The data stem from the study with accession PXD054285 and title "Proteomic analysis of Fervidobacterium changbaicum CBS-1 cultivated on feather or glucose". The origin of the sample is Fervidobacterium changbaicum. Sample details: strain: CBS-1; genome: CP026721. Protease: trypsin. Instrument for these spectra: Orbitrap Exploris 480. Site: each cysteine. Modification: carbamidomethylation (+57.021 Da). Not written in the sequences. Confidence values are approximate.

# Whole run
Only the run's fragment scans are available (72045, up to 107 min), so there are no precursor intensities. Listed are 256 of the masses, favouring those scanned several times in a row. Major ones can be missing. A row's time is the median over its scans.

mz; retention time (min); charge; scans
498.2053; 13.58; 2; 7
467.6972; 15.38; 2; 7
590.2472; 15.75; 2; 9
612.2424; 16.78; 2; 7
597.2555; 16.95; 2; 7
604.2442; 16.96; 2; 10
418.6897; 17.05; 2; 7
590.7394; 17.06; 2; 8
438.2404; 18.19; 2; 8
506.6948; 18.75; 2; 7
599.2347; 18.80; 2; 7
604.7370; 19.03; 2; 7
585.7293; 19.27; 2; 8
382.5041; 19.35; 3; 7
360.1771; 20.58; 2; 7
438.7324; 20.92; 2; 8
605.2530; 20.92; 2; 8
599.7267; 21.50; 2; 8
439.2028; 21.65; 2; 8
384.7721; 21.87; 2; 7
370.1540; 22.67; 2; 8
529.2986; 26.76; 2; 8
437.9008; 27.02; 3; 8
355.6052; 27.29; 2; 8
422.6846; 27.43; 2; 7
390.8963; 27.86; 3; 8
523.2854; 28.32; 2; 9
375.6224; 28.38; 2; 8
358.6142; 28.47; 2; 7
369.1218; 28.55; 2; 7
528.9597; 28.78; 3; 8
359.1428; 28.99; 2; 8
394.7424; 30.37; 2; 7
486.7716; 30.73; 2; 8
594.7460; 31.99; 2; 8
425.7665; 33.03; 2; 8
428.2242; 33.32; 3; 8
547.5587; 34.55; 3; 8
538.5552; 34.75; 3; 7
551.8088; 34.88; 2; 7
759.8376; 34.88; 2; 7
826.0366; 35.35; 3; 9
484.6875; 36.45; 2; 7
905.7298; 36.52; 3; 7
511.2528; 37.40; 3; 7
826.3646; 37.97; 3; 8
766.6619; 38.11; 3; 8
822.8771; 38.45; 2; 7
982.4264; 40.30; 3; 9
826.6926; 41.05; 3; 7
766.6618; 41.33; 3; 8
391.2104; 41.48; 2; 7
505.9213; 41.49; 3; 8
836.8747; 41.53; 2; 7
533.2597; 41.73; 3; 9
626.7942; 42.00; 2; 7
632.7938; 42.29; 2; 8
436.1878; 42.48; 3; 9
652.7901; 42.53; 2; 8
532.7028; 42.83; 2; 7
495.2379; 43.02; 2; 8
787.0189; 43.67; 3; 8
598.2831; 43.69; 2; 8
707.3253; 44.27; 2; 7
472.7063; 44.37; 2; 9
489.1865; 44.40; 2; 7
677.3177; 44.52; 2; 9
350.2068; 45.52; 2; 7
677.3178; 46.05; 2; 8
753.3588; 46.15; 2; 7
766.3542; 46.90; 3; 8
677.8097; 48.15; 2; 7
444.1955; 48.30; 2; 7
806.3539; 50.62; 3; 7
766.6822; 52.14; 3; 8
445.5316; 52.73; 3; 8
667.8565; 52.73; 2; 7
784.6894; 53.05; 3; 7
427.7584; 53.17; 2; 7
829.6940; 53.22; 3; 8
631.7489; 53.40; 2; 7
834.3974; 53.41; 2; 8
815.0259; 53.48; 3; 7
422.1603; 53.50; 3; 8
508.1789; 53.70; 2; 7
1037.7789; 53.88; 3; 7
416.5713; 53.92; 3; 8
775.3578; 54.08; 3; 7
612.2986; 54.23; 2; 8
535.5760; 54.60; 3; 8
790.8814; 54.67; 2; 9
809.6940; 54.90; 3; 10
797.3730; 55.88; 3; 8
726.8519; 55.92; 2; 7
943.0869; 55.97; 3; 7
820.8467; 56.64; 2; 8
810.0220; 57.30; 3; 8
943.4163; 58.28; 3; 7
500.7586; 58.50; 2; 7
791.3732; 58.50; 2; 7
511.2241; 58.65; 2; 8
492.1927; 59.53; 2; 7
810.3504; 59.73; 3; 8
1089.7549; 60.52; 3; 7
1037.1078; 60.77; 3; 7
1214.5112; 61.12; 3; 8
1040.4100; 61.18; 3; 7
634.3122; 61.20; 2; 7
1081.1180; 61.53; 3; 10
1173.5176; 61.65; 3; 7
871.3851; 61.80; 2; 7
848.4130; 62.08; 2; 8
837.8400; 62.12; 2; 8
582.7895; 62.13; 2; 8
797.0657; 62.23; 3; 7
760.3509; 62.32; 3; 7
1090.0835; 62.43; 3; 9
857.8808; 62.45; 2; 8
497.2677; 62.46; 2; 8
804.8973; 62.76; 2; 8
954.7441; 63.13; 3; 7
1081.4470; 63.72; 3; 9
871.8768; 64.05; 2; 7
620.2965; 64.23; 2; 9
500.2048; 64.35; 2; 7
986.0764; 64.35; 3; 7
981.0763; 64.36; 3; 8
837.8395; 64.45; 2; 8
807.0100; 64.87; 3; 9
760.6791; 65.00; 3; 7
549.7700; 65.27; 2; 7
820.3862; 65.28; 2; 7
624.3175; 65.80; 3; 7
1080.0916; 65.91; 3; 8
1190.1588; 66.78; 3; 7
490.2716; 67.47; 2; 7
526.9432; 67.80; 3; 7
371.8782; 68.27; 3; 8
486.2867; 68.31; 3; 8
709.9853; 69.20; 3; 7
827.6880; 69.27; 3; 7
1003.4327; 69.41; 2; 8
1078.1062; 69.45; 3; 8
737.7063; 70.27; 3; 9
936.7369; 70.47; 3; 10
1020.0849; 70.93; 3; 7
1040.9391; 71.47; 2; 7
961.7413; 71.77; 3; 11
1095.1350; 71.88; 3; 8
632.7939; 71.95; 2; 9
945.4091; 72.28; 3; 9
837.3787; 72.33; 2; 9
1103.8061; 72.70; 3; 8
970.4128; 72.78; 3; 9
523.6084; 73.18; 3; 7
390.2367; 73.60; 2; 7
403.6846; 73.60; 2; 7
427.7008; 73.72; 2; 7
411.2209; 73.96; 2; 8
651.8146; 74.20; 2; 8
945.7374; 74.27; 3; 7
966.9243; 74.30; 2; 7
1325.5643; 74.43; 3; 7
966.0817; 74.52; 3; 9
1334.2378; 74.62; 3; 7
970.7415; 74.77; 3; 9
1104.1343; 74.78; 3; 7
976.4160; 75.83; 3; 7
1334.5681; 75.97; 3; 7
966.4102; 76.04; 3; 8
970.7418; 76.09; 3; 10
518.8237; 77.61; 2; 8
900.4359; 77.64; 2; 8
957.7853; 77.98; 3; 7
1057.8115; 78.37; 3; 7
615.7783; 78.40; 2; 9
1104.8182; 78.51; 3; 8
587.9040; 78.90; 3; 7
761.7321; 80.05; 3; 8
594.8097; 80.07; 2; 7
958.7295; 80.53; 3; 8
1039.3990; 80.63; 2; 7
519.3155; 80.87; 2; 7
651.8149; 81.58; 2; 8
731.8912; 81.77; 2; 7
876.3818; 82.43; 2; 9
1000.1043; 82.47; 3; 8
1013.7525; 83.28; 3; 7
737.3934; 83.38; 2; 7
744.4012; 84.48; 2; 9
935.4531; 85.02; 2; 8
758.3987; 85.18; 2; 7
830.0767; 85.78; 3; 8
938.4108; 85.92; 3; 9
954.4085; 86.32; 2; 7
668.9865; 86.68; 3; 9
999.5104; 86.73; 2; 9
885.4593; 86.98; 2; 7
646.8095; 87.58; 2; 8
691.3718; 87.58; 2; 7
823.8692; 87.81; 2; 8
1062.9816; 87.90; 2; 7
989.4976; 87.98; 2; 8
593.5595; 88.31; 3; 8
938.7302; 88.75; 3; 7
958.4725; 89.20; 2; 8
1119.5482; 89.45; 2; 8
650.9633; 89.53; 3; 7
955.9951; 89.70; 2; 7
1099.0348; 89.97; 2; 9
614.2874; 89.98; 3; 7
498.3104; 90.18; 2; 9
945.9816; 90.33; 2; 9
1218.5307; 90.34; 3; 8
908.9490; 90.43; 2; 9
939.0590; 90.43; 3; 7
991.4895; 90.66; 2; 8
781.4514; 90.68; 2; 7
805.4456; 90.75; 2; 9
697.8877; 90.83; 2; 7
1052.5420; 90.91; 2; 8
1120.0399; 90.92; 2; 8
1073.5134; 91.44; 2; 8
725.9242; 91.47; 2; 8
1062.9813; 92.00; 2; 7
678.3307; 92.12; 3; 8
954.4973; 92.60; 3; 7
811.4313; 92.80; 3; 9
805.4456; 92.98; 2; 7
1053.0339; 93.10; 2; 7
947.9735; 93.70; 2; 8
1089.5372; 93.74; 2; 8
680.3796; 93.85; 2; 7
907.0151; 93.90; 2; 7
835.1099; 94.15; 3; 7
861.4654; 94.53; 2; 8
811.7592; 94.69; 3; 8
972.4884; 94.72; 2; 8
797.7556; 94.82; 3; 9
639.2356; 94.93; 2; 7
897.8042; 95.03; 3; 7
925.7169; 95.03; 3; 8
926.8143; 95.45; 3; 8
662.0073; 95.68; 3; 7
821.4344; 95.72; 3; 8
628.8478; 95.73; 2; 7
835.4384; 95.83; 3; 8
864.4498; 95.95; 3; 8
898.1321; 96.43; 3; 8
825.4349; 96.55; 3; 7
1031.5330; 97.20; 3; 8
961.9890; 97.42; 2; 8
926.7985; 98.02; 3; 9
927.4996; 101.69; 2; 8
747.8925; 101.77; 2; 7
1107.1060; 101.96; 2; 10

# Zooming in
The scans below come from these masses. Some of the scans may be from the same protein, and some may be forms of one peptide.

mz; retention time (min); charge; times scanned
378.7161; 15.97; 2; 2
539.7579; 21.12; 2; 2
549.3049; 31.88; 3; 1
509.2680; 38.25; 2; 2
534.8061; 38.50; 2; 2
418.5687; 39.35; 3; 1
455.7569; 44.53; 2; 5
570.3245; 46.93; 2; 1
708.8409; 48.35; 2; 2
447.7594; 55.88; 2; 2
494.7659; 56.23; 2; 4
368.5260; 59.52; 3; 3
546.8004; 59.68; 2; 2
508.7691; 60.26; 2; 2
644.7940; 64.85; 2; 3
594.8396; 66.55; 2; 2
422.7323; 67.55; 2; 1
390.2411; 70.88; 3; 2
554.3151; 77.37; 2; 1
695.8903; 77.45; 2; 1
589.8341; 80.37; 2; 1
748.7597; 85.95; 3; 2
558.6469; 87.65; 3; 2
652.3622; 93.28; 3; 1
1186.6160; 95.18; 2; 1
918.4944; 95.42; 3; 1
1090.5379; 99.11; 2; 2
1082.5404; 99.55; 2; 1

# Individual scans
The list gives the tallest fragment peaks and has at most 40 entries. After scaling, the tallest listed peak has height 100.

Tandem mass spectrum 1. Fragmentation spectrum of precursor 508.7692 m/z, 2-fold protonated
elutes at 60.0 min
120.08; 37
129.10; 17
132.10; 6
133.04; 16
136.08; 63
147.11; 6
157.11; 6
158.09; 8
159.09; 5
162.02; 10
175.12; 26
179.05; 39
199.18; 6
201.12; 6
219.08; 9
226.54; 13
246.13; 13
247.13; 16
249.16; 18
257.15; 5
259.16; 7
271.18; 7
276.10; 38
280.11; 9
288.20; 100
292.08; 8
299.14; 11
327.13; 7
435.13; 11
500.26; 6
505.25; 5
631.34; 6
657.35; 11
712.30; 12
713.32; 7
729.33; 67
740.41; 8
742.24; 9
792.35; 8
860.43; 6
Peak identities: 175.12 [y1 +R]; 288.20 [y2 +L]; 860.43 [y6]; 729.33 [b5]; 157.11 [y1-H2O]; 158.09 [y1-NH3]; 271.18 [y2-NH3]; 299.14 [b4-NH3++]; 712.30 [b5-NH3]; 500.26 [prec-NH3++]; 120.08 [immonium F]; 136.08 [immonium Y]
Sequence: RFYFDLR
How sure: 90%
Close rivals: -
Source protein: Alanine--glyoxylate aminotransferase family protein (CBS1_01050, A0ABX5QQ07)

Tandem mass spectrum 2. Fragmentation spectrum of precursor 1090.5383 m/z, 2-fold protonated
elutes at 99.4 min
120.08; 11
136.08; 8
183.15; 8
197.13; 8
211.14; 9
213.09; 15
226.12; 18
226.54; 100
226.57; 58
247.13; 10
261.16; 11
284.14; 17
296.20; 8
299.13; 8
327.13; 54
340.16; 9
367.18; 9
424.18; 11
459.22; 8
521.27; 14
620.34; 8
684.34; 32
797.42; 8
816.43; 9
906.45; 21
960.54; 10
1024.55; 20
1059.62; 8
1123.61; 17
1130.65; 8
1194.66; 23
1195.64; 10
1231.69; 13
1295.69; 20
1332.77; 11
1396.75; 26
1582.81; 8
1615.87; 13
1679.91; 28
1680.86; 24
Peak identities: 261.16 [y2 +NK]; 521.27 [y4 +M[Oxidation]L]; 684.34 [y5 +Y]; 797.42 [y6 +I]; 1024.55 [y8 +NL]; 1123.61 [y9 +V]; 1194.66 [y10 +A]; 1295.69 [y11 +T]; 1396.75 [y12 +T]; 1582.81 [y13 +W]; 1679.91 [y14 +P]; 620.34 [y5-CH4SO]; 960.54 [y8-CH4SO]; 1059.62 [y9-CH4SO]; 1130.65 [y10-CH4SO]; 1615.87 [y14-CH4SO]; 327.13 [internal PDN]; 424.18 [internal PDNP]; 136.08 [immonium Y]
Sequence: SSPDNPWTTAVNLIYM[Oxidation]LNK
How sure: 99%
Close rivals: -
Source protein: Alanine--glyoxylate aminotransferase family protein (CBS1_01050, A0ABX5QQ07)

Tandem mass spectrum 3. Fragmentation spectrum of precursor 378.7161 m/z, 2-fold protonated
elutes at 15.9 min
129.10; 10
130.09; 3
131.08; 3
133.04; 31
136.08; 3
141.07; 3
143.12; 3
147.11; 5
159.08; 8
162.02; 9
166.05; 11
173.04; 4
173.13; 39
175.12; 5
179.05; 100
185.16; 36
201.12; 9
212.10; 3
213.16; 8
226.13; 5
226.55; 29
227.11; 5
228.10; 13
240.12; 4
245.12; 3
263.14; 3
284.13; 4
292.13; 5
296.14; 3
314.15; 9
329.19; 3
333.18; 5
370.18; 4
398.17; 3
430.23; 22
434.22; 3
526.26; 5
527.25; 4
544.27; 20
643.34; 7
Peak identities: 147.11 [y1 +K]; 333.18 [y3 +GE]; 430.23 [y4 +P]; 544.27 [y5 +N]; 643.34 [y6 +V]; 213.16 [b2 +LV]; 129.10 [y1-H2O]; 130.09 [y1-NH3]; 526.26 [y5-H2O]; 527.25 [y5-NH3]; 185.16 [a2]; 284.13 [internal PGE]; 398.17 [internal NPGE]
Sequence: LVNPGEK
How sure: 99%
Close rivals: -
Source protein: Alanine--glyoxylate aminotransferase family protein (CBS1_01050, A0ABX5QQ07)

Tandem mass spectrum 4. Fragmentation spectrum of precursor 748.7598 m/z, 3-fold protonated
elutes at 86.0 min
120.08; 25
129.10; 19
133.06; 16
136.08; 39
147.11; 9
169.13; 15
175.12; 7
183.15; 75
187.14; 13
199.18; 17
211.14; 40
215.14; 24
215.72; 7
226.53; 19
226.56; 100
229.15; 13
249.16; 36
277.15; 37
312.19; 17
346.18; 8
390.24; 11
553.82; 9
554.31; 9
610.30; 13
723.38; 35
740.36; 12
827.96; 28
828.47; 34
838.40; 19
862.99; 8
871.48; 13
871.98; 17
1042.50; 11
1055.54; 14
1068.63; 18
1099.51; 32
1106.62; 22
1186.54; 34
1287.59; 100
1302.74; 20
Peak identities: 147.11 [y1 +K]; 1106.62 [y10]; 553.82 [y10++]; 1302.74 [y12 +PV]; 827.96 [y16++]; 871.48 [y17++ +S]; 277.15 [b2 +YL]; 390.24 [b3 +L]; 129.10 [y1-H2O]; 249.16 [a2]; 136.08 [immonium Y]; 554.31 [y10++ M+1]; 828.47 [y16++ M+1]; 871.98 [y17++ M+1]
Sequence: YLLLSPGPTPVPHEILLEGAK
How sure: 90%
Close rivals: -
Source protein: Alanine--glyoxylate aminotransferase family protein (CBS1_01050, A0ABX5QQ07)

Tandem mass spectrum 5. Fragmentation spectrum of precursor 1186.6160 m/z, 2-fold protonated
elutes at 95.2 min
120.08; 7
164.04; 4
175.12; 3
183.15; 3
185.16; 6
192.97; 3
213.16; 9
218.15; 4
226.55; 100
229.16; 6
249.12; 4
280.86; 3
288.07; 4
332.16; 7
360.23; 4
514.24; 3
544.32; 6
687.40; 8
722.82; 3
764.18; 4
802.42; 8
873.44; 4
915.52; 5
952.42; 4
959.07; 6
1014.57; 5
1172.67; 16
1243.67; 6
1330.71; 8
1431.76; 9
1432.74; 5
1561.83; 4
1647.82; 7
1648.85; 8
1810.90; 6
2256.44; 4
Peak identities: 218.15 [y2 +AK]; 687.40 [y6]; 802.42 [y7 +D]; 915.52 [y8 +I]; 1014.57 [y9 +V]; 1172.67 [y11 +GT]; 1243.67 [y12 +A]; 1330.71 [y13 +S]; 1431.76 [y14 +T]; 1647.82 [y16 +SE]; 1810.90 [y17 +Y]; 213.16 [b2 +VI]; 360.23 [b3 +F]; 544.32 [b5-H2O]; 185.16 [a2]; 120.08 [immonium F]
Sequence: VIFTTYSETSAGTVIDLENIAK
How sure: 99%
Close rivals: -
Source protein: Alanine--glyoxylate aminotransferase family protein (CBS1_01050, A0ABX5QQ07)

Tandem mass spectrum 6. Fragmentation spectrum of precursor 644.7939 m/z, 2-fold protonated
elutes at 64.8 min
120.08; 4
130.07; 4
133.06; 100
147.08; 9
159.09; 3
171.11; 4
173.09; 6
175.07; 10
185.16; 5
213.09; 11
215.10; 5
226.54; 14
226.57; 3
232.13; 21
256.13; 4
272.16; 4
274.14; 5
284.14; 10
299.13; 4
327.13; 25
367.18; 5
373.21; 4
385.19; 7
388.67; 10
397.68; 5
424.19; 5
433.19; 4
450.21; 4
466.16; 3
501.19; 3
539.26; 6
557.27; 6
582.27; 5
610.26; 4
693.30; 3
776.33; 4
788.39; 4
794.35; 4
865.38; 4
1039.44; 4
Peak identities: 133.06 [y1 +N]; 232.13 [y2 +V]; 788.39 [y7]; 175.07 [b2 +SS]; 501.19 [b5 +PDN]; 215.10 [y2-NH3]; 1039.44 [b10-H2O]; 147.08 [a2]; 171.11 [internal AV]; 173.09 [internal TA]; 213.09 [internal PD]; 272.16 [internal TAV]; 274.14 [internal TTA]; 284.14 [internal PW]; 327.13 [internal PDN]; 373.21 [internal TTAV]; 385.19 [internal PWT]; 557.27 [internal PWTTA]; 610.26 [internal PDNPW]; 159.09 [immonium W]
Sequence: SSPDNPWTTAVN
How sure: 75%
Close rivals: other (prob. 25%)
Source protein: Alanine--glyoxylate aminotransferase family protein (CBS1_01050, A0ABX5QQ07), if the peptide is right

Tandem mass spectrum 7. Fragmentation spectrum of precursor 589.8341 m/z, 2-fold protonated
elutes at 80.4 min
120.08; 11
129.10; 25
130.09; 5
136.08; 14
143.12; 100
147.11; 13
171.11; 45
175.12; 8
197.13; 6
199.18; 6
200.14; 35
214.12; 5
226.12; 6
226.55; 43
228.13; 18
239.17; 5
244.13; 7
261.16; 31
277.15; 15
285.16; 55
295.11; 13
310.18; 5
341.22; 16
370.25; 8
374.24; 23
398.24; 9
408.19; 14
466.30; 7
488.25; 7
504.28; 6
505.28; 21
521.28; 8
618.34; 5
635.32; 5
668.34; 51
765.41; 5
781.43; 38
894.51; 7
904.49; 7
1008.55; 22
Peak identities: 147.11 [y1 +K]; 261.16 [y2 +N]; 374.24 [y3 +L]; 505.28 [y4 +M]; 668.34 [y5 +Y]; 781.43 [y6 +I]; 894.51 [y7 +L]; 1008.55 [y8 +N]; 171.11 [b2 +AV]; 285.16 [b3 +N]; 398.24 [b4 +L]; 129.10 [y1-H2O]; 130.09 [y1-NH3]; 244.13 [y2-NH3]; 488.25 [y4-NH3]; 143.12 [a2]; 370.25 [a4]; 200.14 [internal NL-CO]; 214.12 [internal VN]; 228.13 [internal NL]; 277.15 [internal IY]; 295.11 [internal YM]; 341.22 [internal NLI]; 408.19 [internal IYM]; 504.28 [internal NLIY]; 521.28 [internal LIYM]; 136.08 [immonium Y]
Sequence: AVNLIYMLNK
How sure: 99%
Close rivals: -
Source protein: Alanine--glyoxylate aminotransferase family protein (CBS1_01050, A0ABX5QQ07)

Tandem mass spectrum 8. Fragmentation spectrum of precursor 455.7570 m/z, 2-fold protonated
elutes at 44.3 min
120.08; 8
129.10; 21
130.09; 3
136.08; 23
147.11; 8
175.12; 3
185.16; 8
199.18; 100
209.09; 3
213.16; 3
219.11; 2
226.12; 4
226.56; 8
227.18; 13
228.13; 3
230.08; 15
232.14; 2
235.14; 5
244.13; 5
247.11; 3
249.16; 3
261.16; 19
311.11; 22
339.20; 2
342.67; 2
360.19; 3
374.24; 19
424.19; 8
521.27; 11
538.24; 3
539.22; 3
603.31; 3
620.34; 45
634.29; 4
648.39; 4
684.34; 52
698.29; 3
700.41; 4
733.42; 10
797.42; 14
Compared with scan 2, the neutral mass is about 1269.56 Da lighter. Recurring here: scan 2's y2, y4, y5 and y6.
Peak identities: 147.11 [y1 +K]; 261.16 [y2 +N]; 374.24 [y3 +L]; 521.27 [y4 +M[Oxidation]]; 684.34 [y5 +Y]; 342.67 [y5++]; 797.42 [y6 +I]; 227.18 [b2 +LI]; 129.10 [y1-H2O]; 130.09 [y1-NH3]; 244.13 [y2-NH3]; 620.34 [y5-CH4SO]; 733.42 [y6-CH4SO]; 199.18 [a2]; 228.13 [internal LN]; 311.11 [internal YM[Oxidation]]; 424.19 [internal IYM[Oxidation]]; 538.24 [internal YM[Oxidation]LN]; 136.08 [immonium Y]
Sequence: LIYM[Oxidation]LNK
How sure: 99%
Close rivals: -
Source protein: Alanine--glyoxylate aminotransferase family protein (CBS1_01050, A0ABX5QQ07)

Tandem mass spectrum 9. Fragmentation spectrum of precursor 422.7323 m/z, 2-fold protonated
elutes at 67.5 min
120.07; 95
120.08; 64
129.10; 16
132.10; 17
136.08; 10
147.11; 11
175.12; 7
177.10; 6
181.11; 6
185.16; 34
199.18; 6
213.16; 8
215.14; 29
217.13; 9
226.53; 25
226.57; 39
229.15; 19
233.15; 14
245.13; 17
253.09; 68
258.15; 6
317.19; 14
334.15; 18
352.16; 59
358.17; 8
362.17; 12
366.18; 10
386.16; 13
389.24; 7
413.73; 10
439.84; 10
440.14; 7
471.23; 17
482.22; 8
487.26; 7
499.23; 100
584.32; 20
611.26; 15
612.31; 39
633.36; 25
Peak identities: 120.07 [y1 +T]; 233.15 [y2 +L]; 253.09 [b2 +HD]; 352.16 [b3 +V]; 499.23 [b4 +F]; 612.31 [b5 +I]; 215.14 [y2-H2O]; 334.15 [b3-H2O]; 471.23 [a4]; 584.32 [a5]; 413.73 [prec-H2O++]; 362.17 [internal DVF]; 120.08 [immonium F]
Sequence: HDVFILT
How sure: 98%
Close rivals: -
Source protein: Alanine--glyoxylate aminotransferase family protein (CBS1_01050, A0ABX5QQ07)

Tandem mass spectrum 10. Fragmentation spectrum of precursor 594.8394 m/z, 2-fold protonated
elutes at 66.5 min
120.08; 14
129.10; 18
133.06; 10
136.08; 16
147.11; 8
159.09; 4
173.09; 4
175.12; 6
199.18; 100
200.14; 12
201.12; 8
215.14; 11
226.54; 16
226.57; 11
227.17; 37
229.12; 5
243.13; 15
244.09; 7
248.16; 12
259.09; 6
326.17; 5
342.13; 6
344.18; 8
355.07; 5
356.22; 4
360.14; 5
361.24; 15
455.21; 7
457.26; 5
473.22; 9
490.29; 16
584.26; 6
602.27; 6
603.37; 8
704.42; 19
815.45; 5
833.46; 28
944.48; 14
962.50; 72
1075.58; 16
Peak identities: 147.11 [y1 +K]; 248.16 [y2 +T]; 361.24 [y3 +L]; 490.29 [y4 +E]; 603.37 [y5 +I]; 704.42 [y6 +T]; 833.46 [y7 +E]; 962.50 [y8 +E]; 1075.58 [y9 +L]; 227.17 [b2 +IL]; 356.22 [b3 +E]; 129.10 [y1-H2O]; 815.45 [y7-H2O]; 944.48 [y8-H2O]; 199.18 [a2]; 215.14 [internal TI]; 243.13 [internal LE]; 259.09 [internal EE]; 342.13 [internal EET-H2O]; 360.14 [internal EET]; 457.26 [internal TIEL]; 473.22 [internal LEET]
Sequence: ILEETIELTK
How sure: 50%
Close rivals: ILEETLELTK (prob. 50%)
I/L variants: identical fragment masses.
Source protein: Alanine--glyoxylate aminotransferase family protein (CBS1_01050, A0ABX5QQ07)

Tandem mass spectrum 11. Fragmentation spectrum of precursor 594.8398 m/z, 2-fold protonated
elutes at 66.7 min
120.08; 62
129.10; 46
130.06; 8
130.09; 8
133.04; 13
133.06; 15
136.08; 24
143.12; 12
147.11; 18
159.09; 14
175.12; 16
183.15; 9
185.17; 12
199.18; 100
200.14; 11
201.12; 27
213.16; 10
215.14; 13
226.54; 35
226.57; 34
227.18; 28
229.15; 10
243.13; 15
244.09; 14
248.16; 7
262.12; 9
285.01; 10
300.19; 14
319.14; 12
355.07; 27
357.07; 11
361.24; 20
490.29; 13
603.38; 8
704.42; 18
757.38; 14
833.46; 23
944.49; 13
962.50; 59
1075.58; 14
Peak identities: 147.11 [y1 +K]; 248.16 [y2 +T]; 361.24 [y3 +L]; 490.29 [y4 +E]; 603.38 [y5 +I]; 704.42 [y6 +T]; 833.46 [y7 +E]; 962.50 [y8 +E]; 1075.58 [y9 +L]; 227.18 [b2 +IL]; 129.10 [y1-H2O]; 130.09 [y1-NH3]; 944.49 [y8-H2O]; 199.18 [a2]; 215.14 [internal TI]; 243.13 [internal LE]
Sequence: ILEETIELTK
How sure: 50%
Close rivals: ILEETLELTK (prob. 50%)
I/L variants: identical fragment masses.
Source protein: Alanine--glyoxylate aminotransferase family protein (CBS1_01050, A0ABX5QQ07)

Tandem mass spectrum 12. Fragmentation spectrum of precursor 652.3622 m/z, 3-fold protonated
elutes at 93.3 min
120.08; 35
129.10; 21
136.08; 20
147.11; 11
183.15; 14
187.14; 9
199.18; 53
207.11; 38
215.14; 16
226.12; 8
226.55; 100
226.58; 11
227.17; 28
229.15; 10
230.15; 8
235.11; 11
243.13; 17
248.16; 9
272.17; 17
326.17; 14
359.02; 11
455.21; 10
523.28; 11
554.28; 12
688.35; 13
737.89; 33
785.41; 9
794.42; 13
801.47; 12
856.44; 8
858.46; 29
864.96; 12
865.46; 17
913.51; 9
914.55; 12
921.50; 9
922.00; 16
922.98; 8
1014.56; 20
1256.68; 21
Peak identities: 147.11 [y1 +K]; 248.16 [y2 +T]; 523.28 [y4 +FQ]; 785.41 [y6 +YV]; 913.51 [y7 +K]; 1014.56 [y8 +T]; 1256.68 [y10 +EL]; 864.96 [y14++]; 921.50 [y15++ +L]; 227.17 [b2 +IL]; 129.10 [y1-H2O]; 230.15 [y2-H2O]; 856.44 [y14-NH3++]; 199.18 [a2]; 120.08 [immonium F]; 136.08 [immonium Y]; 865.46 [y14++ M+1]; 922.00 [y15++ M+1]
Sequence: ILEETIELTKYVFQTK
How sure: 99%
Close rivals: -
Source protein: Alanine--glyoxylate aminotransferase family protein (CBS1_01050, A0ABX5QQ07)

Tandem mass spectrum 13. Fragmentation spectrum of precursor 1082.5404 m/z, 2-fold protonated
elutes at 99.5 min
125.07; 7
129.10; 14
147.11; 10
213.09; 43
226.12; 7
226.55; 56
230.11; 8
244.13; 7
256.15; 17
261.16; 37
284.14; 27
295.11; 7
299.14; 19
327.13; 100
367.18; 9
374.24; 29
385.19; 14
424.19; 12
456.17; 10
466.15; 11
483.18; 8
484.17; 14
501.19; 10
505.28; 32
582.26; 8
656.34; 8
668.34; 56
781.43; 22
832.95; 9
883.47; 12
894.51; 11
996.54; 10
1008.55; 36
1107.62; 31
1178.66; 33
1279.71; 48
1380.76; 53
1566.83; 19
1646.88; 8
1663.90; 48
Compared with scan 2, this peptide measures about 16.00 Da lighter. The peaks in common include scan 2's y2. Shifted by that mass: scan 2's y4 to 505.28, y5 to 668.34, y6 to 781.43, y8 to 1008.55, y9 to 1107.62.
Peak identities: 147.11 [y1 +K]; 261.16 [y2 +N]; 374.24 [y3 +L]; 505.28 [y4 +M]; 668.34 [y5 +Y]; 781.43 [y6 +I]; 894.51 [y7 +L]; 1008.55 [y8 +N]; 1107.62 [y9 +V]; 1178.66 [y10 +A]; 1279.71 [y11 +T]; 1380.76 [y12 +T]; 1566.83 [y13 +W]; 1663.90 [y14 +P]; 501.19 [b5]; 129.10 [y1-H2O]; 483.18 [b5-H2O]; 484.17 [b5-NH3]; 244.13 [a3]; 213.09 [internal PD]; 256.15 [internal PW-CO]; 284.14 [internal PW]; 295.11 [internal YM]; 327.13 [internal PDN]; 367.18 [internal PWT-H2O]; 385.19 [internal PWT]; 424.19 [internal PDNP]; 656.34 [internal PWTTAV]
Sequence: SSPDNPWTTAVNLIYMLNK
How sure: 99%
Close rivals: -
Source protein: Alanine--glyoxylate aminotransferase family protein (CBS1_01050, A0ABX5QQ07)

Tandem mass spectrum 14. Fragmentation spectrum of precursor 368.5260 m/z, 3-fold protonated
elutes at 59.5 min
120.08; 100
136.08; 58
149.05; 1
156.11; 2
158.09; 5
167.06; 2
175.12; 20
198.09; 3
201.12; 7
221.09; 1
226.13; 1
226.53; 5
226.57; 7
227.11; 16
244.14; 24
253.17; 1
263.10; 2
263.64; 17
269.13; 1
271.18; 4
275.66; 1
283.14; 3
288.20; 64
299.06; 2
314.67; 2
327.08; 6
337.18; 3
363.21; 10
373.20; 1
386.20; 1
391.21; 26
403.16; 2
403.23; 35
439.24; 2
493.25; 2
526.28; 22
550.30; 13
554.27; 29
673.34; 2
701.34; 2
Peak identities: 175.12 [y1 +R]; 288.20 [y2 +L]; 403.23 [y3 +D]; 550.30 [y4 +F]; 275.66 [y4++]; 244.14 [b2 +SR]; 391.21 [b3 +F]; 554.27 [b4 +Y]; 701.34 [b5 +F]; 158.09 [y1-NH3]; 271.18 [y2-NH3]; 386.20 [y3-NH3]; 226.13 [b2-H2O]; 227.11 [b2-NH3]; 373.20 [b3-H2O]; 269.13 [b4-NH3++]; 363.21 [a3]; 526.28 [a4]; 673.34 [a5]; 263.10 [internal FD]; 120.08 [immonium F]; 136.08 [immonium Y]
Sequence: SRFYFDLR
How sure: 99%
Close rivals: -
Source protein: Alanine--glyoxylate aminotransferase family protein (CBS1_01050, A0ABX5QQ07)

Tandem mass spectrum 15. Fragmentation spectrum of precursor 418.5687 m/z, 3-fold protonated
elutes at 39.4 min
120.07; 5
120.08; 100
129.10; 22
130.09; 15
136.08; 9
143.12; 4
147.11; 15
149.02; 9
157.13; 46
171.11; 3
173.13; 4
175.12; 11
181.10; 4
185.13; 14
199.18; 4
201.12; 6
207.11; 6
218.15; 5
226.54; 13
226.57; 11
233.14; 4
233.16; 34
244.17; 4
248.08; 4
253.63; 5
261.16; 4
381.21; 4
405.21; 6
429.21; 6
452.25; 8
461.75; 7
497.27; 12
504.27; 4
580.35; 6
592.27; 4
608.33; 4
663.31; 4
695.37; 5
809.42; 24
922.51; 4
Peak identities: 147.11 [y1 +K]; 218.15 [y2 +A]; 381.21 [y3 +Y]; 452.25 [y4 +A]; 580.35 [y5 +K]; 695.37 [y6 +D]; 809.42 [y7 +N]; 405.21 [y7++]; 922.51 [y8 +I]; 461.75 [y8++]; 497.27 [y9++ +A]; 261.16 [b2 +FI]; 129.10 [y1-H2O]; 130.09 [y1-NH3]; 201.12 [y2-NH3]; 233.16 [a2]; 157.13 [internal IA-CO]; 185.13 [internal IA]; 429.21 [internal NDKA]; 120.08 [immonium F]; 136.08 [immonium Y]
Sequence: FIAINDKAYAK
How sure: 99%
Close rivals: -
Source protein: Alanine--glyoxylate aminotransferase family protein (CBS1_01050, A0ABX5QQ07)

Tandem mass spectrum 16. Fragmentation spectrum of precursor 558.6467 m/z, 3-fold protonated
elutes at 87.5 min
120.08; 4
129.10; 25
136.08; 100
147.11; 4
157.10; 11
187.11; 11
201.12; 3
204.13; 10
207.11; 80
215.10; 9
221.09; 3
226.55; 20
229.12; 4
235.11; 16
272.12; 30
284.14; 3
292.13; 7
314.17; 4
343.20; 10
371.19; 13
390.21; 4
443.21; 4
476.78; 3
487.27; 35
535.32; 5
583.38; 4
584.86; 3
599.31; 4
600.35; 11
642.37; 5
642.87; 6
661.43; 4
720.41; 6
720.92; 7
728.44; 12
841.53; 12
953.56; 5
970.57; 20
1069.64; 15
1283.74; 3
Peak identities: 147.11 [y1 +K]; 204.13 [y2 +G]; 390.21 [y3 +W]; 487.27 [y4 +P]; 600.35 [y5 +L]; 728.44 [y6 +K]; 841.53 [y7 +I]; 970.57 [y8 +E]; 1069.64 [y9 +V]; 535.32 [y9++]; 584.86 [y10++ +V]; 1283.74 [y11 +D]; 642.37 [y11++]; 720.41 [y13++ +GV]; 235.11 [b2 +AY]; 292.13 [b3 +G]; 642.87 [b12++]; 129.10 [y1-H2O]; 187.11 [y2-NH3]; 476.78 [y8-H2O++]; 207.11 [a2]; 157.10 [internal GV]; 201.12 [internal VE-CO]; 215.10 [internal VD]; 221.09 [internal YG]; 229.12 [internal VE]; 272.12 [internal GVD]; 284.14 [internal PW]; 314.17 [internal VDV]; 371.19 [internal GVDV]; 443.21 [internal DVVE]; 136.08 [immonium Y]; 720.92 [y13++ M+1]
Sequence: AYGVDVVEIKLPWGK
How sure: 99%
Close rivals: -
Source protein: Alanine--glyoxylate aminotransferase family protein (CBS1_01050, A0ABX5QQ07)

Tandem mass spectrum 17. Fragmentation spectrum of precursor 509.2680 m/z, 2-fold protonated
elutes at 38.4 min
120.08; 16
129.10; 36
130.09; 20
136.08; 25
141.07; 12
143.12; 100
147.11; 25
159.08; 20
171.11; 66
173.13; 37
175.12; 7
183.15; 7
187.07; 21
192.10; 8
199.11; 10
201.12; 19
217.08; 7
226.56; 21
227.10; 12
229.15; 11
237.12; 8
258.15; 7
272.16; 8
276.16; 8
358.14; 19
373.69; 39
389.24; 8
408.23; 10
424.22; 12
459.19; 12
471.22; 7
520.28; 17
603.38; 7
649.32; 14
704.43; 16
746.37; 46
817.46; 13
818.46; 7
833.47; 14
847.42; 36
Peak identities: 147.11 [y1 +K]; 276.16 [y2 +E]; 389.24 [y3 +I]; 520.28 [y4 +M]; 649.32 [y5 +E]; 746.37 [y6 +P]; 373.69 [y6++]; 847.42 [y7 +T]; 424.22 [y7++]; 171.11 [b2 +AV]; 272.16 [b3 +T]; 129.10 [y1-H2O]; 130.09 [y1-NH3]; 258.15 [y2-H2O]; 143.12 [a2]; 173.13 [internal VT-CO]; 199.11 [internal TP]; 201.12 [internal VT]; 227.10 [internal PE]; 358.14 [internal PEM]; 459.19 [internal TPEM]; 471.22 [internal PEMI]
Sequence: AVTPEMIEK
How sure: 99%
Close rivals: -
Source protein: Alanine--glyoxylate aminotransferase family protein (CBS1_01050, A0ABX5QQ07)

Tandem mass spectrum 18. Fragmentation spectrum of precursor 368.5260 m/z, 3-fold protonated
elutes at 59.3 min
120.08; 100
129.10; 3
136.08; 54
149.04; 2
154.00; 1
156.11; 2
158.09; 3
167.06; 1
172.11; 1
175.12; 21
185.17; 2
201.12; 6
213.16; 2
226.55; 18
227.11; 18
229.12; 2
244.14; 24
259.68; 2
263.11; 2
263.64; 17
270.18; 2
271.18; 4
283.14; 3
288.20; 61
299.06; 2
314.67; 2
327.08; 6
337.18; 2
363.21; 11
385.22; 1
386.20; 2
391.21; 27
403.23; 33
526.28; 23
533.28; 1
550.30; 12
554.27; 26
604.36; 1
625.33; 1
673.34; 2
The same precursor as scan 14 and at about the same time. Shared peaks include that scan's b2, b3, b4, y1, y2, y3 and y4.
Peak identities: 175.12 [y1 +R]; 288.20 [y2 +L]; 403.23 [y3 +D]; 550.30 [y4 +F]; 244.14 [b2 +SR]; 391.21 [b3 +F]; 554.27 [b4 +Y]; 158.09 [y1-NH3]; 271.18 [y2-NH3]; 385.22 [y3-H2O]; 386.20 [y3-NH3]; 533.28 [y4-NH3]; 227.11 [b2-NH3]; 363.21 [a3]; 526.28 [a4]; 201.12 [internal DL-CO]; 229.12 [internal DL]; 120.08 [immonium F]; 136.08 [immonium Y]
Sequence: SRFYFDLR
How sure: 99%
Close rivals: -
Source protein: Alanine--glyoxylate aminotransferase family protein (CBS1_01050, A0ABX5QQ07)

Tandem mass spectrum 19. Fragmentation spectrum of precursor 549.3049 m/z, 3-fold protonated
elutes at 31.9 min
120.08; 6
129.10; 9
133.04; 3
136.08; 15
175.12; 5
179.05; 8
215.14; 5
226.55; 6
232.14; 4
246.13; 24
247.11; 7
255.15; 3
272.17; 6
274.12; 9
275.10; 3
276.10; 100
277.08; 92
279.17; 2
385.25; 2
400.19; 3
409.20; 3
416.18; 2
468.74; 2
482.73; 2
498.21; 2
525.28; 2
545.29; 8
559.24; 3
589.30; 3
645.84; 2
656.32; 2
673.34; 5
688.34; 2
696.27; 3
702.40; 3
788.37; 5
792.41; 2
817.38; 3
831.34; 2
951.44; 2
Peak identities: 175.12 [y1 +R]; 792.41 [y6]; 589.30 [y10++]; 645.84 [y11++ +L]; 702.40 [y12++ +L]; 545.29 [y4-NH3]; 215.14 [a2]
Sequence: EILLEGAKETIHHR
How sure: 70%
Close rivals: other (prob. 30%)
Source protein: Alanine--glyoxylate aminotransferase family protein (CBS1_01050, A0ABX5QQ07), if the peptide is right

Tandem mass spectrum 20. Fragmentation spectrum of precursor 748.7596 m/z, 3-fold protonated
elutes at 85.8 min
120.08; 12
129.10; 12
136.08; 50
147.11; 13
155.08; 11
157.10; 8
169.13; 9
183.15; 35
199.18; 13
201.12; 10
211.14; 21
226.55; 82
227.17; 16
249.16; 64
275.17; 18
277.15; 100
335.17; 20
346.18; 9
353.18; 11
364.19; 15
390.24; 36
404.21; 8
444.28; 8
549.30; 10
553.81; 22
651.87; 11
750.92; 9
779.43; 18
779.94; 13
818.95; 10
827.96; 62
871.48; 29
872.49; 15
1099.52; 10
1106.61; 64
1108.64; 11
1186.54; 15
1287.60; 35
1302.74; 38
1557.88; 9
The same precursor as scan 4 and at about the same time. The peaks in common include that scan's b2, b3, y1, y10, y10++, y12, y16++ and y17++.
Peak identities: 147.11 [y1 +K]; 275.17 [y3 +GA]; 404.21 [y4 +E]; 872.49 [y8]; 1106.61 [y10 +PH]; 553.81 [y10++]; 1302.74 [y12 +PV]; 651.87 [y12++]; 750.92 [y14++ +PT]; 779.43 [y15++ +G]; 827.96 [y16++ +P]; 871.48 [y17++ +S]; 277.15 [b2 +YL]; 390.24 [b3 +L]; 129.10 [y1-H2O]; 201.12 [y2-NH3]; 818.95 [y16-H2O++]; 249.16 [a2]; 155.08 [internal PG]; 199.18 [internal LL-CO]; 227.17 [internal LL]; 353.18 [internal PGPT]; 549.30 [internal PGPTPV]; 136.08 [immonium Y]
Sequence: YLLLSPGPTPVPHEILLEGAK
How sure: 99%
Close rivals: -
Source protein: Alanine--glyoxylate aminotransferase family protein (CBS1_01050, A0ABX5QQ07)

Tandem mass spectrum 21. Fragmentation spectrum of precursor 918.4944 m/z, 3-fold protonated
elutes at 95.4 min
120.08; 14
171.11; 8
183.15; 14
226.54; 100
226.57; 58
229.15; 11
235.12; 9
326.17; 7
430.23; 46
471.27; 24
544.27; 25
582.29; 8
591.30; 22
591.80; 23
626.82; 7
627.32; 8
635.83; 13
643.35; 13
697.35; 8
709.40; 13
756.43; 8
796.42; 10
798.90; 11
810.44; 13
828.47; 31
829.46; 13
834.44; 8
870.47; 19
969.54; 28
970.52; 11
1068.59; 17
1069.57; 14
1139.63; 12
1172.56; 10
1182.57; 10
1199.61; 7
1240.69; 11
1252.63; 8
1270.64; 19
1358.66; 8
Peak identities: 430.23 [y4]; 544.27 [y5 +N]; 643.35 [y6 +V]; 756.43 [y7 +L]; 870.47 [y8 +N]; 969.54 [y9 +V]; 1068.59 [y10 +V]; 1139.63 [y11 +A]; 1240.69 [y12 +T]; 1199.61 [b12]; 1270.64 [b13 +A]; 635.83 [b13++]; 591.30 [b12-H2O++]; 1252.63 [b13-H2O]; 626.82 [b13-H2O++]; 120.08 [immonium F]; 591.80 [b12-H2O++ M+1]; 627.32 [b13-H2O++ M+1]
Sequence: HDVFILTASGTGALETAVVNLVNPGEK isolated at M+1
How sure: 90%
Close rivals: -
Source protein: Alanine--glyoxylate aminotransferase family protein (CBS1_01050, A0ABX5QQ07)

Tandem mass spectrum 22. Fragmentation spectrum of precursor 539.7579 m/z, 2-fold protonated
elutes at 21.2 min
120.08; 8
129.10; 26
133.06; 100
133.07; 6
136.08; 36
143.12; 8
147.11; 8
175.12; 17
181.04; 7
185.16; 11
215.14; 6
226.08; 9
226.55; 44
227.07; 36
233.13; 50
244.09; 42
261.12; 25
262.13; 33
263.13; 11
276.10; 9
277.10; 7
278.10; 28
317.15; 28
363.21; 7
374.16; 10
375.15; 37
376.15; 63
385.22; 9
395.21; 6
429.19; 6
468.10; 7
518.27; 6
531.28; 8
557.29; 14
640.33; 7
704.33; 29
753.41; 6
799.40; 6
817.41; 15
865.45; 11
Peak identities: 133.06 [y1 +N]; 261.12 [b2 +M[Oxidation]L]; 518.27 [b4 +KE]; 704.33 [b6 +EG]; 817.41 [b7 +I]; 244.09 [y2-H2O]; 753.41 [b7-CH4SO]; 799.40 [b7-H2O]; 233.13 [a2]
Sequence: M[Oxidation]LKEEGIEN
How sure: 99%
Close rivals: -
Source protein: Alanine--glyoxylate aminotransferase family protein (CBS1_01050, A0ABX5QQ07)

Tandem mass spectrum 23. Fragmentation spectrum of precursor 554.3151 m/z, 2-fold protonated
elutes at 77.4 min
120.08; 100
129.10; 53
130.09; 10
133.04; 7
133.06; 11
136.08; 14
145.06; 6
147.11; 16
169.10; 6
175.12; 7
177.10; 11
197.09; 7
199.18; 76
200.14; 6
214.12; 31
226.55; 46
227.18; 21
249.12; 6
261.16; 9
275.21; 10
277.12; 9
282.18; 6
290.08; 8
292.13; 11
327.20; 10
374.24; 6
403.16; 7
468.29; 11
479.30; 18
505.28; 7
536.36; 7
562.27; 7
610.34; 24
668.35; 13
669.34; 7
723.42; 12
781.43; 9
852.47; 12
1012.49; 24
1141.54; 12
Against scan 7, this peptide measures about 71.04 Da lighter. Recurring here: that scan's y1, y2, y3, y4, y5 and y6. Moved by the same mass: scan 7's b3 to 214.12 (b2 here), b4 to 327.20 (b3 here).
Peak identities: 147.11 [y1 +K]; 261.16 [y2 +N]; 374.24 [y3 +L]; 505.28 [y4 +M]; 668.35 [y5 +Y]; 781.43 [y6 +I]; 214.12 [b2 +VN]; 327.20 [b3 +L]; 129.10 [y1-H2O]; 130.09 [y1-NH3]; 197.09 [b2-NH3]; 136.08 [immonium Y]
Sequence: VNLIYMLNK
How sure: 99%
Close rivals: -
Source protein: Alanine--glyoxylate aminotransferase family protein (CBS1_01050, A0ABX5QQ07)

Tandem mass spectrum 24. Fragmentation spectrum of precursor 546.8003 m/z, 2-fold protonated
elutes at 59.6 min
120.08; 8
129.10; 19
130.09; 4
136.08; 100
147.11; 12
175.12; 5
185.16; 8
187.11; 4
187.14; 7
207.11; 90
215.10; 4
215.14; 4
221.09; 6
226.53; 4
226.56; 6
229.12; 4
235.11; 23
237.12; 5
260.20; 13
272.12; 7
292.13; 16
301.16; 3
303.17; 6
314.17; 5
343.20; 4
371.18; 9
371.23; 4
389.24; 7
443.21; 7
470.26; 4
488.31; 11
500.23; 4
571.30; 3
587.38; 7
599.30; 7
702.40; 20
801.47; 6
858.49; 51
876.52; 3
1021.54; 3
Relative to scan 16, the neutral mass is about 581.33 Da lighter. The peaks in common include that scan's b2, b3 and y1. Moved by the same mass: scan 16's y7 to 260.20 (y2 here), y8 to 389.24 (y3 here), y9 to 488.31 (y4 here), y11 to 702.40 (y6 here).
Peak identities: 147.11 [y1 +K]; 260.20 [y2 +I]; 389.24 [y3 +E]; 488.31 [y4 +V]; 587.38 [y5 +V]; 702.40 [y6 +D]; 801.47 [y7 +V]; 858.49 [y8 +G]; 235.11 [b2 +AY]; 292.13 [b3 +G]; 129.10 [y1-H2O]; 130.09 [y1-NH3]; 371.23 [y3-H2O]; 207.11 [a2]; 187.11 [internal VD-CO]; 215.10 [internal VD]; 221.09 [internal YG]; 229.12 [internal VE]; 272.12 [internal GVD]; 314.17 [internal VDV]; 443.21 [internal DVVE]; 136.08 [immonium Y]
Sequence: AYGVDVVEIK
How sure: 99%
Close rivals: -
Source protein: Alanine--glyoxylate aminotransferase family protein (CBS1_01050, A0ABX5QQ07)

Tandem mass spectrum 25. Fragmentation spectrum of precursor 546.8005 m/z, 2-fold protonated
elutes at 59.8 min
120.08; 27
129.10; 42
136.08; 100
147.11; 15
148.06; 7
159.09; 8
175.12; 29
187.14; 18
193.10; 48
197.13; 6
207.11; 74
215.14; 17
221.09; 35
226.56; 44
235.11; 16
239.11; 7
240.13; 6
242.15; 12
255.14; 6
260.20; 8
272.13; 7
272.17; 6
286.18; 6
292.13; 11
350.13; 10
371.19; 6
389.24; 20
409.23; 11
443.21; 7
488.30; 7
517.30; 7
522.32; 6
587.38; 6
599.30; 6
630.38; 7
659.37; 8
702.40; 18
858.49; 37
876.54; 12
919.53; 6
Same precursor as scan 24 and at about the same time. Shared peaks include scan 24's b3, y1, y2, y3, y4, y5, y6 and y8.
Peak identities: 147.11 [y1 +K]; 260.20 [y2 +I]; 389.24 [y3 +E]; 488.30 [y4 +V]; 587.38 [y5 +V]; 702.40 [y6 +D]; 858.49 [y8 +GV]; 235.11 [b2 +AY]; 292.13 [b3 +G]; 129.10 [y1-H2O]; 207.11 [a2]; 193.10 [internal YG-CO]; 221.09 [internal YG]; 136.08 [immonium Y]
Sequence: AYGVDVVEIK
How sure: 99%
Close rivals: -
Source protein: Alanine--glyoxylate aminotransferase family protein (CBS1_01050, A0ABX5QQ07)

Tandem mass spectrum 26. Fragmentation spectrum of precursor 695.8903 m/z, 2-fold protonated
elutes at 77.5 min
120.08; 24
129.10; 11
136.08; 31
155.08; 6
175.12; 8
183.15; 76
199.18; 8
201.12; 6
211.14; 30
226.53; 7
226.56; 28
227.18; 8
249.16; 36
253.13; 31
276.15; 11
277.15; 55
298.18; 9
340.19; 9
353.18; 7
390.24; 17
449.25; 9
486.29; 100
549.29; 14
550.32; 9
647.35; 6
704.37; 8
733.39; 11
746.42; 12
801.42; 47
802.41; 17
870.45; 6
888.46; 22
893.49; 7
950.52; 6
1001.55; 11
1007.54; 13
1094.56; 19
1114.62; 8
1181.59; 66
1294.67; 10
Compared with scan 20, this peptide measures about 853.49 Da lighter. Shared peaks include that scan's b2 and b3. Moved by the same mass: scan 20's y10 to 253.13 (y2 here), y12 to 449.25 (y4 here).
Peak identities: 253.13 [y2 +PH]; 449.25 [y4 +PV]; 647.35 [y6 +PT]; 704.37 [y7 +G]; 801.42 [y8 +P]; 888.46 [y9 +S]; 1001.55 [y10 +L]; 1114.62 [y11 +L]; 277.15 [b2 +YL]; 390.24 [b3 +L]; 870.45 [y9-H2O]; 249.16 [a2]; 298.18 [internal LSP]; 353.18 [internal PGPT]; 136.08 [immonium Y]
Sequence: YLLLSPGPTPVPH
How sure: 99%
Close rivals: -
Source protein: Alanine--glyoxylate aminotransferase family protein (CBS1_01050, A0ABX5QQ07)

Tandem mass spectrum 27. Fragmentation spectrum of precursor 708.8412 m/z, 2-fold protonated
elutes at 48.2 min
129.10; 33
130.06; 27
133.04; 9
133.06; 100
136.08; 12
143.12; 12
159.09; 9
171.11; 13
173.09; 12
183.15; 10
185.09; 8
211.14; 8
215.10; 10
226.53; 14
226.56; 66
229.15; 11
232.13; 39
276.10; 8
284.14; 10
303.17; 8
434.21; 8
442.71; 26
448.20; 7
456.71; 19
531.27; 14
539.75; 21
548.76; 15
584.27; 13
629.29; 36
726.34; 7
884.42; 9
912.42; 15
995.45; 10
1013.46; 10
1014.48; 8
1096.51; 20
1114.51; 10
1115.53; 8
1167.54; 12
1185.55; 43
Peak identities: 133.06 [y1 +N]; 232.13 [y2 +V]; 303.17 [b3 +KSS]; 629.29 [b6 +PDN]; 726.34 [b7 +P]; 912.42 [b8 +W]; 456.71 [b8++]; 1013.46 [b9 +T]; 1114.51 [b10 +T]; 1185.55 [b11 +A]; 215.10 [y2-NH3]; 884.42 [y8-H2O]; 448.20 [b8-NH3++]; 995.45 [b9-H2O]; 1096.51 [b10-H2O]; 548.76 [b10-H2O++]; 1167.54 [b11-H2O]; 584.27 [b11-H2O++]; 143.12 [internal AV-CO]; 171.11 [internal AV]; 173.09 [internal TA]; 185.09 [internal SP]; 284.14 [internal PW]; 159.09 [immonium W]
Sequence: KSSPDNPWTTAVN
How sure: 99%
Close rivals: -
Source protein: Alanine--glyoxylate aminotransferase family protein (CBS1_01050, A0ABX5QQ07)

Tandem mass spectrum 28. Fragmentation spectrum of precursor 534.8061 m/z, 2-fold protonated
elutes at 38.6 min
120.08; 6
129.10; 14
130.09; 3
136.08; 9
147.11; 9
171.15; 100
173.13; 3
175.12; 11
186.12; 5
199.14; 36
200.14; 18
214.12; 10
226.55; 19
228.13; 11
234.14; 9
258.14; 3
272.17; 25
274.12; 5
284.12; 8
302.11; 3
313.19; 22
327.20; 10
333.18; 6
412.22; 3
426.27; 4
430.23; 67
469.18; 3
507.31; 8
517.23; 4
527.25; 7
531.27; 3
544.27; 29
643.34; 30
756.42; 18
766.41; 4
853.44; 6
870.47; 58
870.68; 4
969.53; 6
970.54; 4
Against scan 3, the neutral mass is about 312.18 Da heavier. Shared peaks include scan 3's y1, y3, y4, y5 and y6.
Peak identities: 147.11 [y1 +K]; 333.18 [y3 +GE]; 430.23 [y4 +P]; 544.27 [y5 +N]; 643.34 [y6 +V]; 756.42 [y7 +L]; 870.47 [y8 +N]; 969.53 [y9 +V]; 199.14 [b2 +VV]; 313.19 [b3 +N]; 426.27 [b4 +L]; 129.10 [y1-H2O]; 130.09 [y1-NH3]; 258.14 [y2-H2O]; 412.22 [y4-H2O]; 527.25 [y5-NH3]; 853.44 [y8-NH3]; 171.15 [a2]; 186.12 [internal VN-CO]; 200.14 [internal NL-CO]; 214.12 [internal VN]; 228.13 [internal NL]; 284.12 [internal PGE]; 327.20 [internal VNL]
Sequence: VVNLVNPGEK
How sure: 99%
Close rivals: -
Source protein: Alanine--glyoxylate aminotransferase family protein (CBS1_01050, A0ABX5QQ07)

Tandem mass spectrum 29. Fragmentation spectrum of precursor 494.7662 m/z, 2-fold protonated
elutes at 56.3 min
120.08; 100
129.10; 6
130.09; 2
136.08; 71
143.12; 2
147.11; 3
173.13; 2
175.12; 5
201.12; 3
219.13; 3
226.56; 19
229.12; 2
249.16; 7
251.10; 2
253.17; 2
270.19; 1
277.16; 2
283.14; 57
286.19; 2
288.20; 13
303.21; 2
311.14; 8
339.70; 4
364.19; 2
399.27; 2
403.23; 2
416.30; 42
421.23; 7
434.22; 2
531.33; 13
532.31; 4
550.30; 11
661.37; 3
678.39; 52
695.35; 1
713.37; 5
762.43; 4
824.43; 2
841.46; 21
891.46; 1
Peak identities: 147.11 [y1 +K]; 303.21 [y2 +R]; 416.30 [y3 +L]; 531.33 [y4 +D]; 678.39 [y5 +F]; 339.70 [y5++]; 841.46 [y6 +Y]; 421.23 [y6++]; 311.14 [b2 +FY]; 129.10 [y1-H2O]; 130.09 [y1-NH3]; 286.19 [y2-NH3]; 399.27 [y3-NH3]; 661.37 [y5-NH3]; 824.43 [y6-NH3]; 283.14 [a2]; 201.12 [internal DL-CO]; 229.12 [internal DL]; 270.19 [internal LR]; 120.08 [immonium F]; 136.08 [immonium Y]
Sequence: FYFDLRK
How sure: 98%
Close rivals: -
Source protein: Alanine--glyoxylate aminotransferase family protein (CBS1_01050, A0ABX5QQ07)

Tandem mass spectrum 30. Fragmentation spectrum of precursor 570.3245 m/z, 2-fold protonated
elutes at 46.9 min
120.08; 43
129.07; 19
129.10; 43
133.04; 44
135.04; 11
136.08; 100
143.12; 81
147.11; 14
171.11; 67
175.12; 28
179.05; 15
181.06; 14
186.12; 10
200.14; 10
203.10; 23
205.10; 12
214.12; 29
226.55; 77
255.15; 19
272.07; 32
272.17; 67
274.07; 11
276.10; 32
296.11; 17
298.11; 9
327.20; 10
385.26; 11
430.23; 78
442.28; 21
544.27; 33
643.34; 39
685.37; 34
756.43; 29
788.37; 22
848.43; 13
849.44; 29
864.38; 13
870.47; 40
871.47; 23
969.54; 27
Against scan 28, the neutral mass is about 71.04 Da heavier. Shared peaks include scan 28's y1, y4, y5, y6, y7, y8 and y9.
Peak identities: 147.11 [y1 +K]; 430.23 [y4 +PGE]; 544.27 [y5 +N]; 643.34 [y6 +V]; 756.43 [y7 +L]; 870.47 [y8 +N]; 969.54 [y9 +V]; 171.11 [b2 +AV]; 129.10 [y1-H2O]; 143.12 [a2]; 327.20 [internal VNL]
Sequence: AVVNLVNPGEK
How sure: 99%
Close rivals: -
Source protein: Alanine--glyoxylate aminotransferase family protein (CBS1_01050, A0ABX5QQ07)

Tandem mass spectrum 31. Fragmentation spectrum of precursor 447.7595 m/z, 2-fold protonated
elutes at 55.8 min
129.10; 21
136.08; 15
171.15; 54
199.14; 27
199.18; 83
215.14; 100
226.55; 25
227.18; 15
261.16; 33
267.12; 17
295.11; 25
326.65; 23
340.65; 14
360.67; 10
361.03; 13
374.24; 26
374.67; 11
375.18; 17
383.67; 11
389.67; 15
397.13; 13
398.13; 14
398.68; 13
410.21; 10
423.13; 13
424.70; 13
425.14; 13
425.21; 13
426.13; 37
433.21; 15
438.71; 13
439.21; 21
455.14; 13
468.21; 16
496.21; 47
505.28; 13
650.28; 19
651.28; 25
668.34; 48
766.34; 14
Relative to scan 8, this peptide measures about 16.00 Da lighter. Recurring here: that scan's b2, y2 and y3. Moved by the same mass: that scan's y4 to 505.28, y5 to 668.34.
Peak identities: 261.16 [y2 +NK]; 374.24 [y3 +L]; 505.28 [y4 +M]; 668.34 [y5 +Y]; 227.18 [b2 +LI]; 129.10 [y1-H2O]; 199.18 [a2]; 136.08 [immonium Y]
Sequence: LIYMLNK
How sure: 95%
Close rivals: -
Source protein: Alanine--glyoxylate aminotransferase family protein (CBS1_01050, A0ABX5QQ07)

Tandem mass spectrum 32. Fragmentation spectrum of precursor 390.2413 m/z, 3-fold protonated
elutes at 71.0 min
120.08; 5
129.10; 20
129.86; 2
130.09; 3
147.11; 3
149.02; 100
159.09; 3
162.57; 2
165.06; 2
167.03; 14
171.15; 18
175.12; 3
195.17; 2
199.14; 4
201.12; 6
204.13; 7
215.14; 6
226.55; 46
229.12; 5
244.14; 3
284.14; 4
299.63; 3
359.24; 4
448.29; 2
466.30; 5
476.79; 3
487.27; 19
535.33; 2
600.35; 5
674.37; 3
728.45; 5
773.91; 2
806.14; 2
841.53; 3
Relative to scan 16, this peptide measures about 505.22 Da lighter. Recurring here: that scan's y1, y2, y4, y5, y6, y7 and y9++.
Peak identities: 147.11 [y1 +K]; 204.13 [y2 +G]; 487.27 [y4 +PW]; 244.14 [y4++]; 600.35 [y5 +L]; 728.45 [y6 +K]; 841.53 [y7 +I]; 535.33 [y9++ +VE]; 199.14 [b2 +VV]; 129.10 [y1-H2O]; 130.09 [y1-NH3]; 476.79 [y8-H2O++]; 171.15 [a2]; 159.09 [immonium W]
Sequence: VVEIKLPWGK
How sure: 99%
Close rivals: -
Source protein: Alanine--glyoxylate aminotransferase family protein (CBS1_01050, A0ABX5QQ07)

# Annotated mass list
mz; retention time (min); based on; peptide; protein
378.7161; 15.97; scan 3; LVNPGEK; Alanine--glyoxylate aminotransferase family protein (A0ABX5QQ07)
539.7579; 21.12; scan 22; M[Oxidation]LKEEGIEN; Alanine--glyoxylate aminotransferase family protein (A0ABX5QQ07)
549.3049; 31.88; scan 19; EILLEGAKETIHHR (uncertain); Alanine--glyoxylate aminotransferase family protein (A0ABX5QQ07), if the peptide is right
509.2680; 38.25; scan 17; AVTPEMIEK; Alanine--glyoxylate aminotransferase family protein (A0ABX5QQ07)
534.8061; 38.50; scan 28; VVNLVNPGEK; Alanine--glyoxylate aminotransferase family protein (A0ABX5QQ07)
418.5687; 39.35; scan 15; FIAINDKAYAK; Alanine--glyoxylate aminotransferase family protein (A0ABX5QQ07)
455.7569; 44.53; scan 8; LIYM[Oxidation]LNK; Alanine--glyoxylate aminotransferase family protein (A0ABX5QQ07)
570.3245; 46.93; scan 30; AVVNLVNPGEK; Alanine--glyoxylate aminotransferase family protein (A0ABX5QQ07)
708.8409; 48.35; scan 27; KSSPDNPWTTAVN; Alanine--glyoxylate aminotransferase family protein (A0ABX5QQ07)
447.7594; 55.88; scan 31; LIYMLNK; Alanine--glyoxylate aminotransferase family protein (A0ABX5QQ07)
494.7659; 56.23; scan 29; FYFDLRK; Alanine--glyoxylate aminotransferase family protein (A0ABX5QQ07)
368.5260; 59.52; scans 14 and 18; SRFYFDLR; Alanine--glyoxylate aminotransferase family protein (A0ABX5QQ07)
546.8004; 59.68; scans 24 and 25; AYGVDVVEIK; Alanine--glyoxylate aminotransferase family protein (A0ABX5QQ07)
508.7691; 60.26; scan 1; RFYFDLR; Alanine--glyoxylate aminotransferase family protein (A0ABX5QQ07)
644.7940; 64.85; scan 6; SSPDNPWTTAVN (uncertain); Alanine--glyoxylate aminotransferase family protein (A0ABX5QQ07), if the peptide is right
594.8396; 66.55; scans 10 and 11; ILEETIELTK (I or L uncertain); Alanine--glyoxylate aminotransferase family protein (A0ABX5QQ07)
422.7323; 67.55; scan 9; HDVFILT; Alanine--glyoxylate aminotransferase family protein (A0ABX5QQ07)
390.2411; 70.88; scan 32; VVEIKLPWGK; Alanine--glyoxylate aminotransferase family protein (A0ABX5QQ07)
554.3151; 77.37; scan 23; VNLIYMLNK; Alanine--glyoxylate aminotransferase family protein (A0ABX5QQ07)
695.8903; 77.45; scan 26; YLLLSPGPTPVPH; Alanine--glyoxylate aminotransferase family protein (A0ABX5QQ07)
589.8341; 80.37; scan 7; AVNLIYMLNK; Alanine--glyoxylate aminotransferase family protein (A0ABX5QQ07)
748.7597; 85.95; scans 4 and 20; YLLLSPGPTPVPHEILLEGAK; Alanine--glyoxylate aminotransferase family protein (A0ABX5QQ07)
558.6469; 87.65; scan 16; AYGVDVVEIKLPWGK; Alanine--glyoxylate aminotransferase family protein (A0ABX5QQ07)
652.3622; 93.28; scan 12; ILEETIELTKYVFQTK; Alanine--glyoxylate aminotransferase family protein (A0ABX5QQ07)
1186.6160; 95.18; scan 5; VIFTTYSETSAGTVIDLENIAK; Alanine--glyoxylate aminotransferase family protein (A0ABX5QQ07)
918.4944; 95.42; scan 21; HDVFILTASGTGALETAVVNLVNPGEK isolated at M+1; Alanine--glyoxylate aminotransferase family protein (A0ABX5QQ07)
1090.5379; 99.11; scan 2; SSPDNPWTTAVNLIYM[Oxidation]LNK; Alanine--glyoxylate aminotransferase family protein (A0ABX5QQ07)
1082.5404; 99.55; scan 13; SSPDNPWTTAVNLIYMLNK; Alanine--glyoxylate aminotransferase family protein (A0ABX5QQ07)

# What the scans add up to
- Scans 1, 2, 3, 4, 5, 7, 8, 9, 10, 11, 12, 13, 14, 15, 16, 17, 18, 20, 21, 22, 23, 24, 25, 26, 27, 28, 29, 30, 31 and 32: 24 peptides of Alanine--glyoxylate aminotransferase family protein (CBS1_01050, A0ABX5QQ07). These scans cover residues 5-25, 38-80, 99-122, 132-153, 201-211, 218-226, 229-248 and 252-260 of its 380 residues. Scans 6 and 19 may belong here too.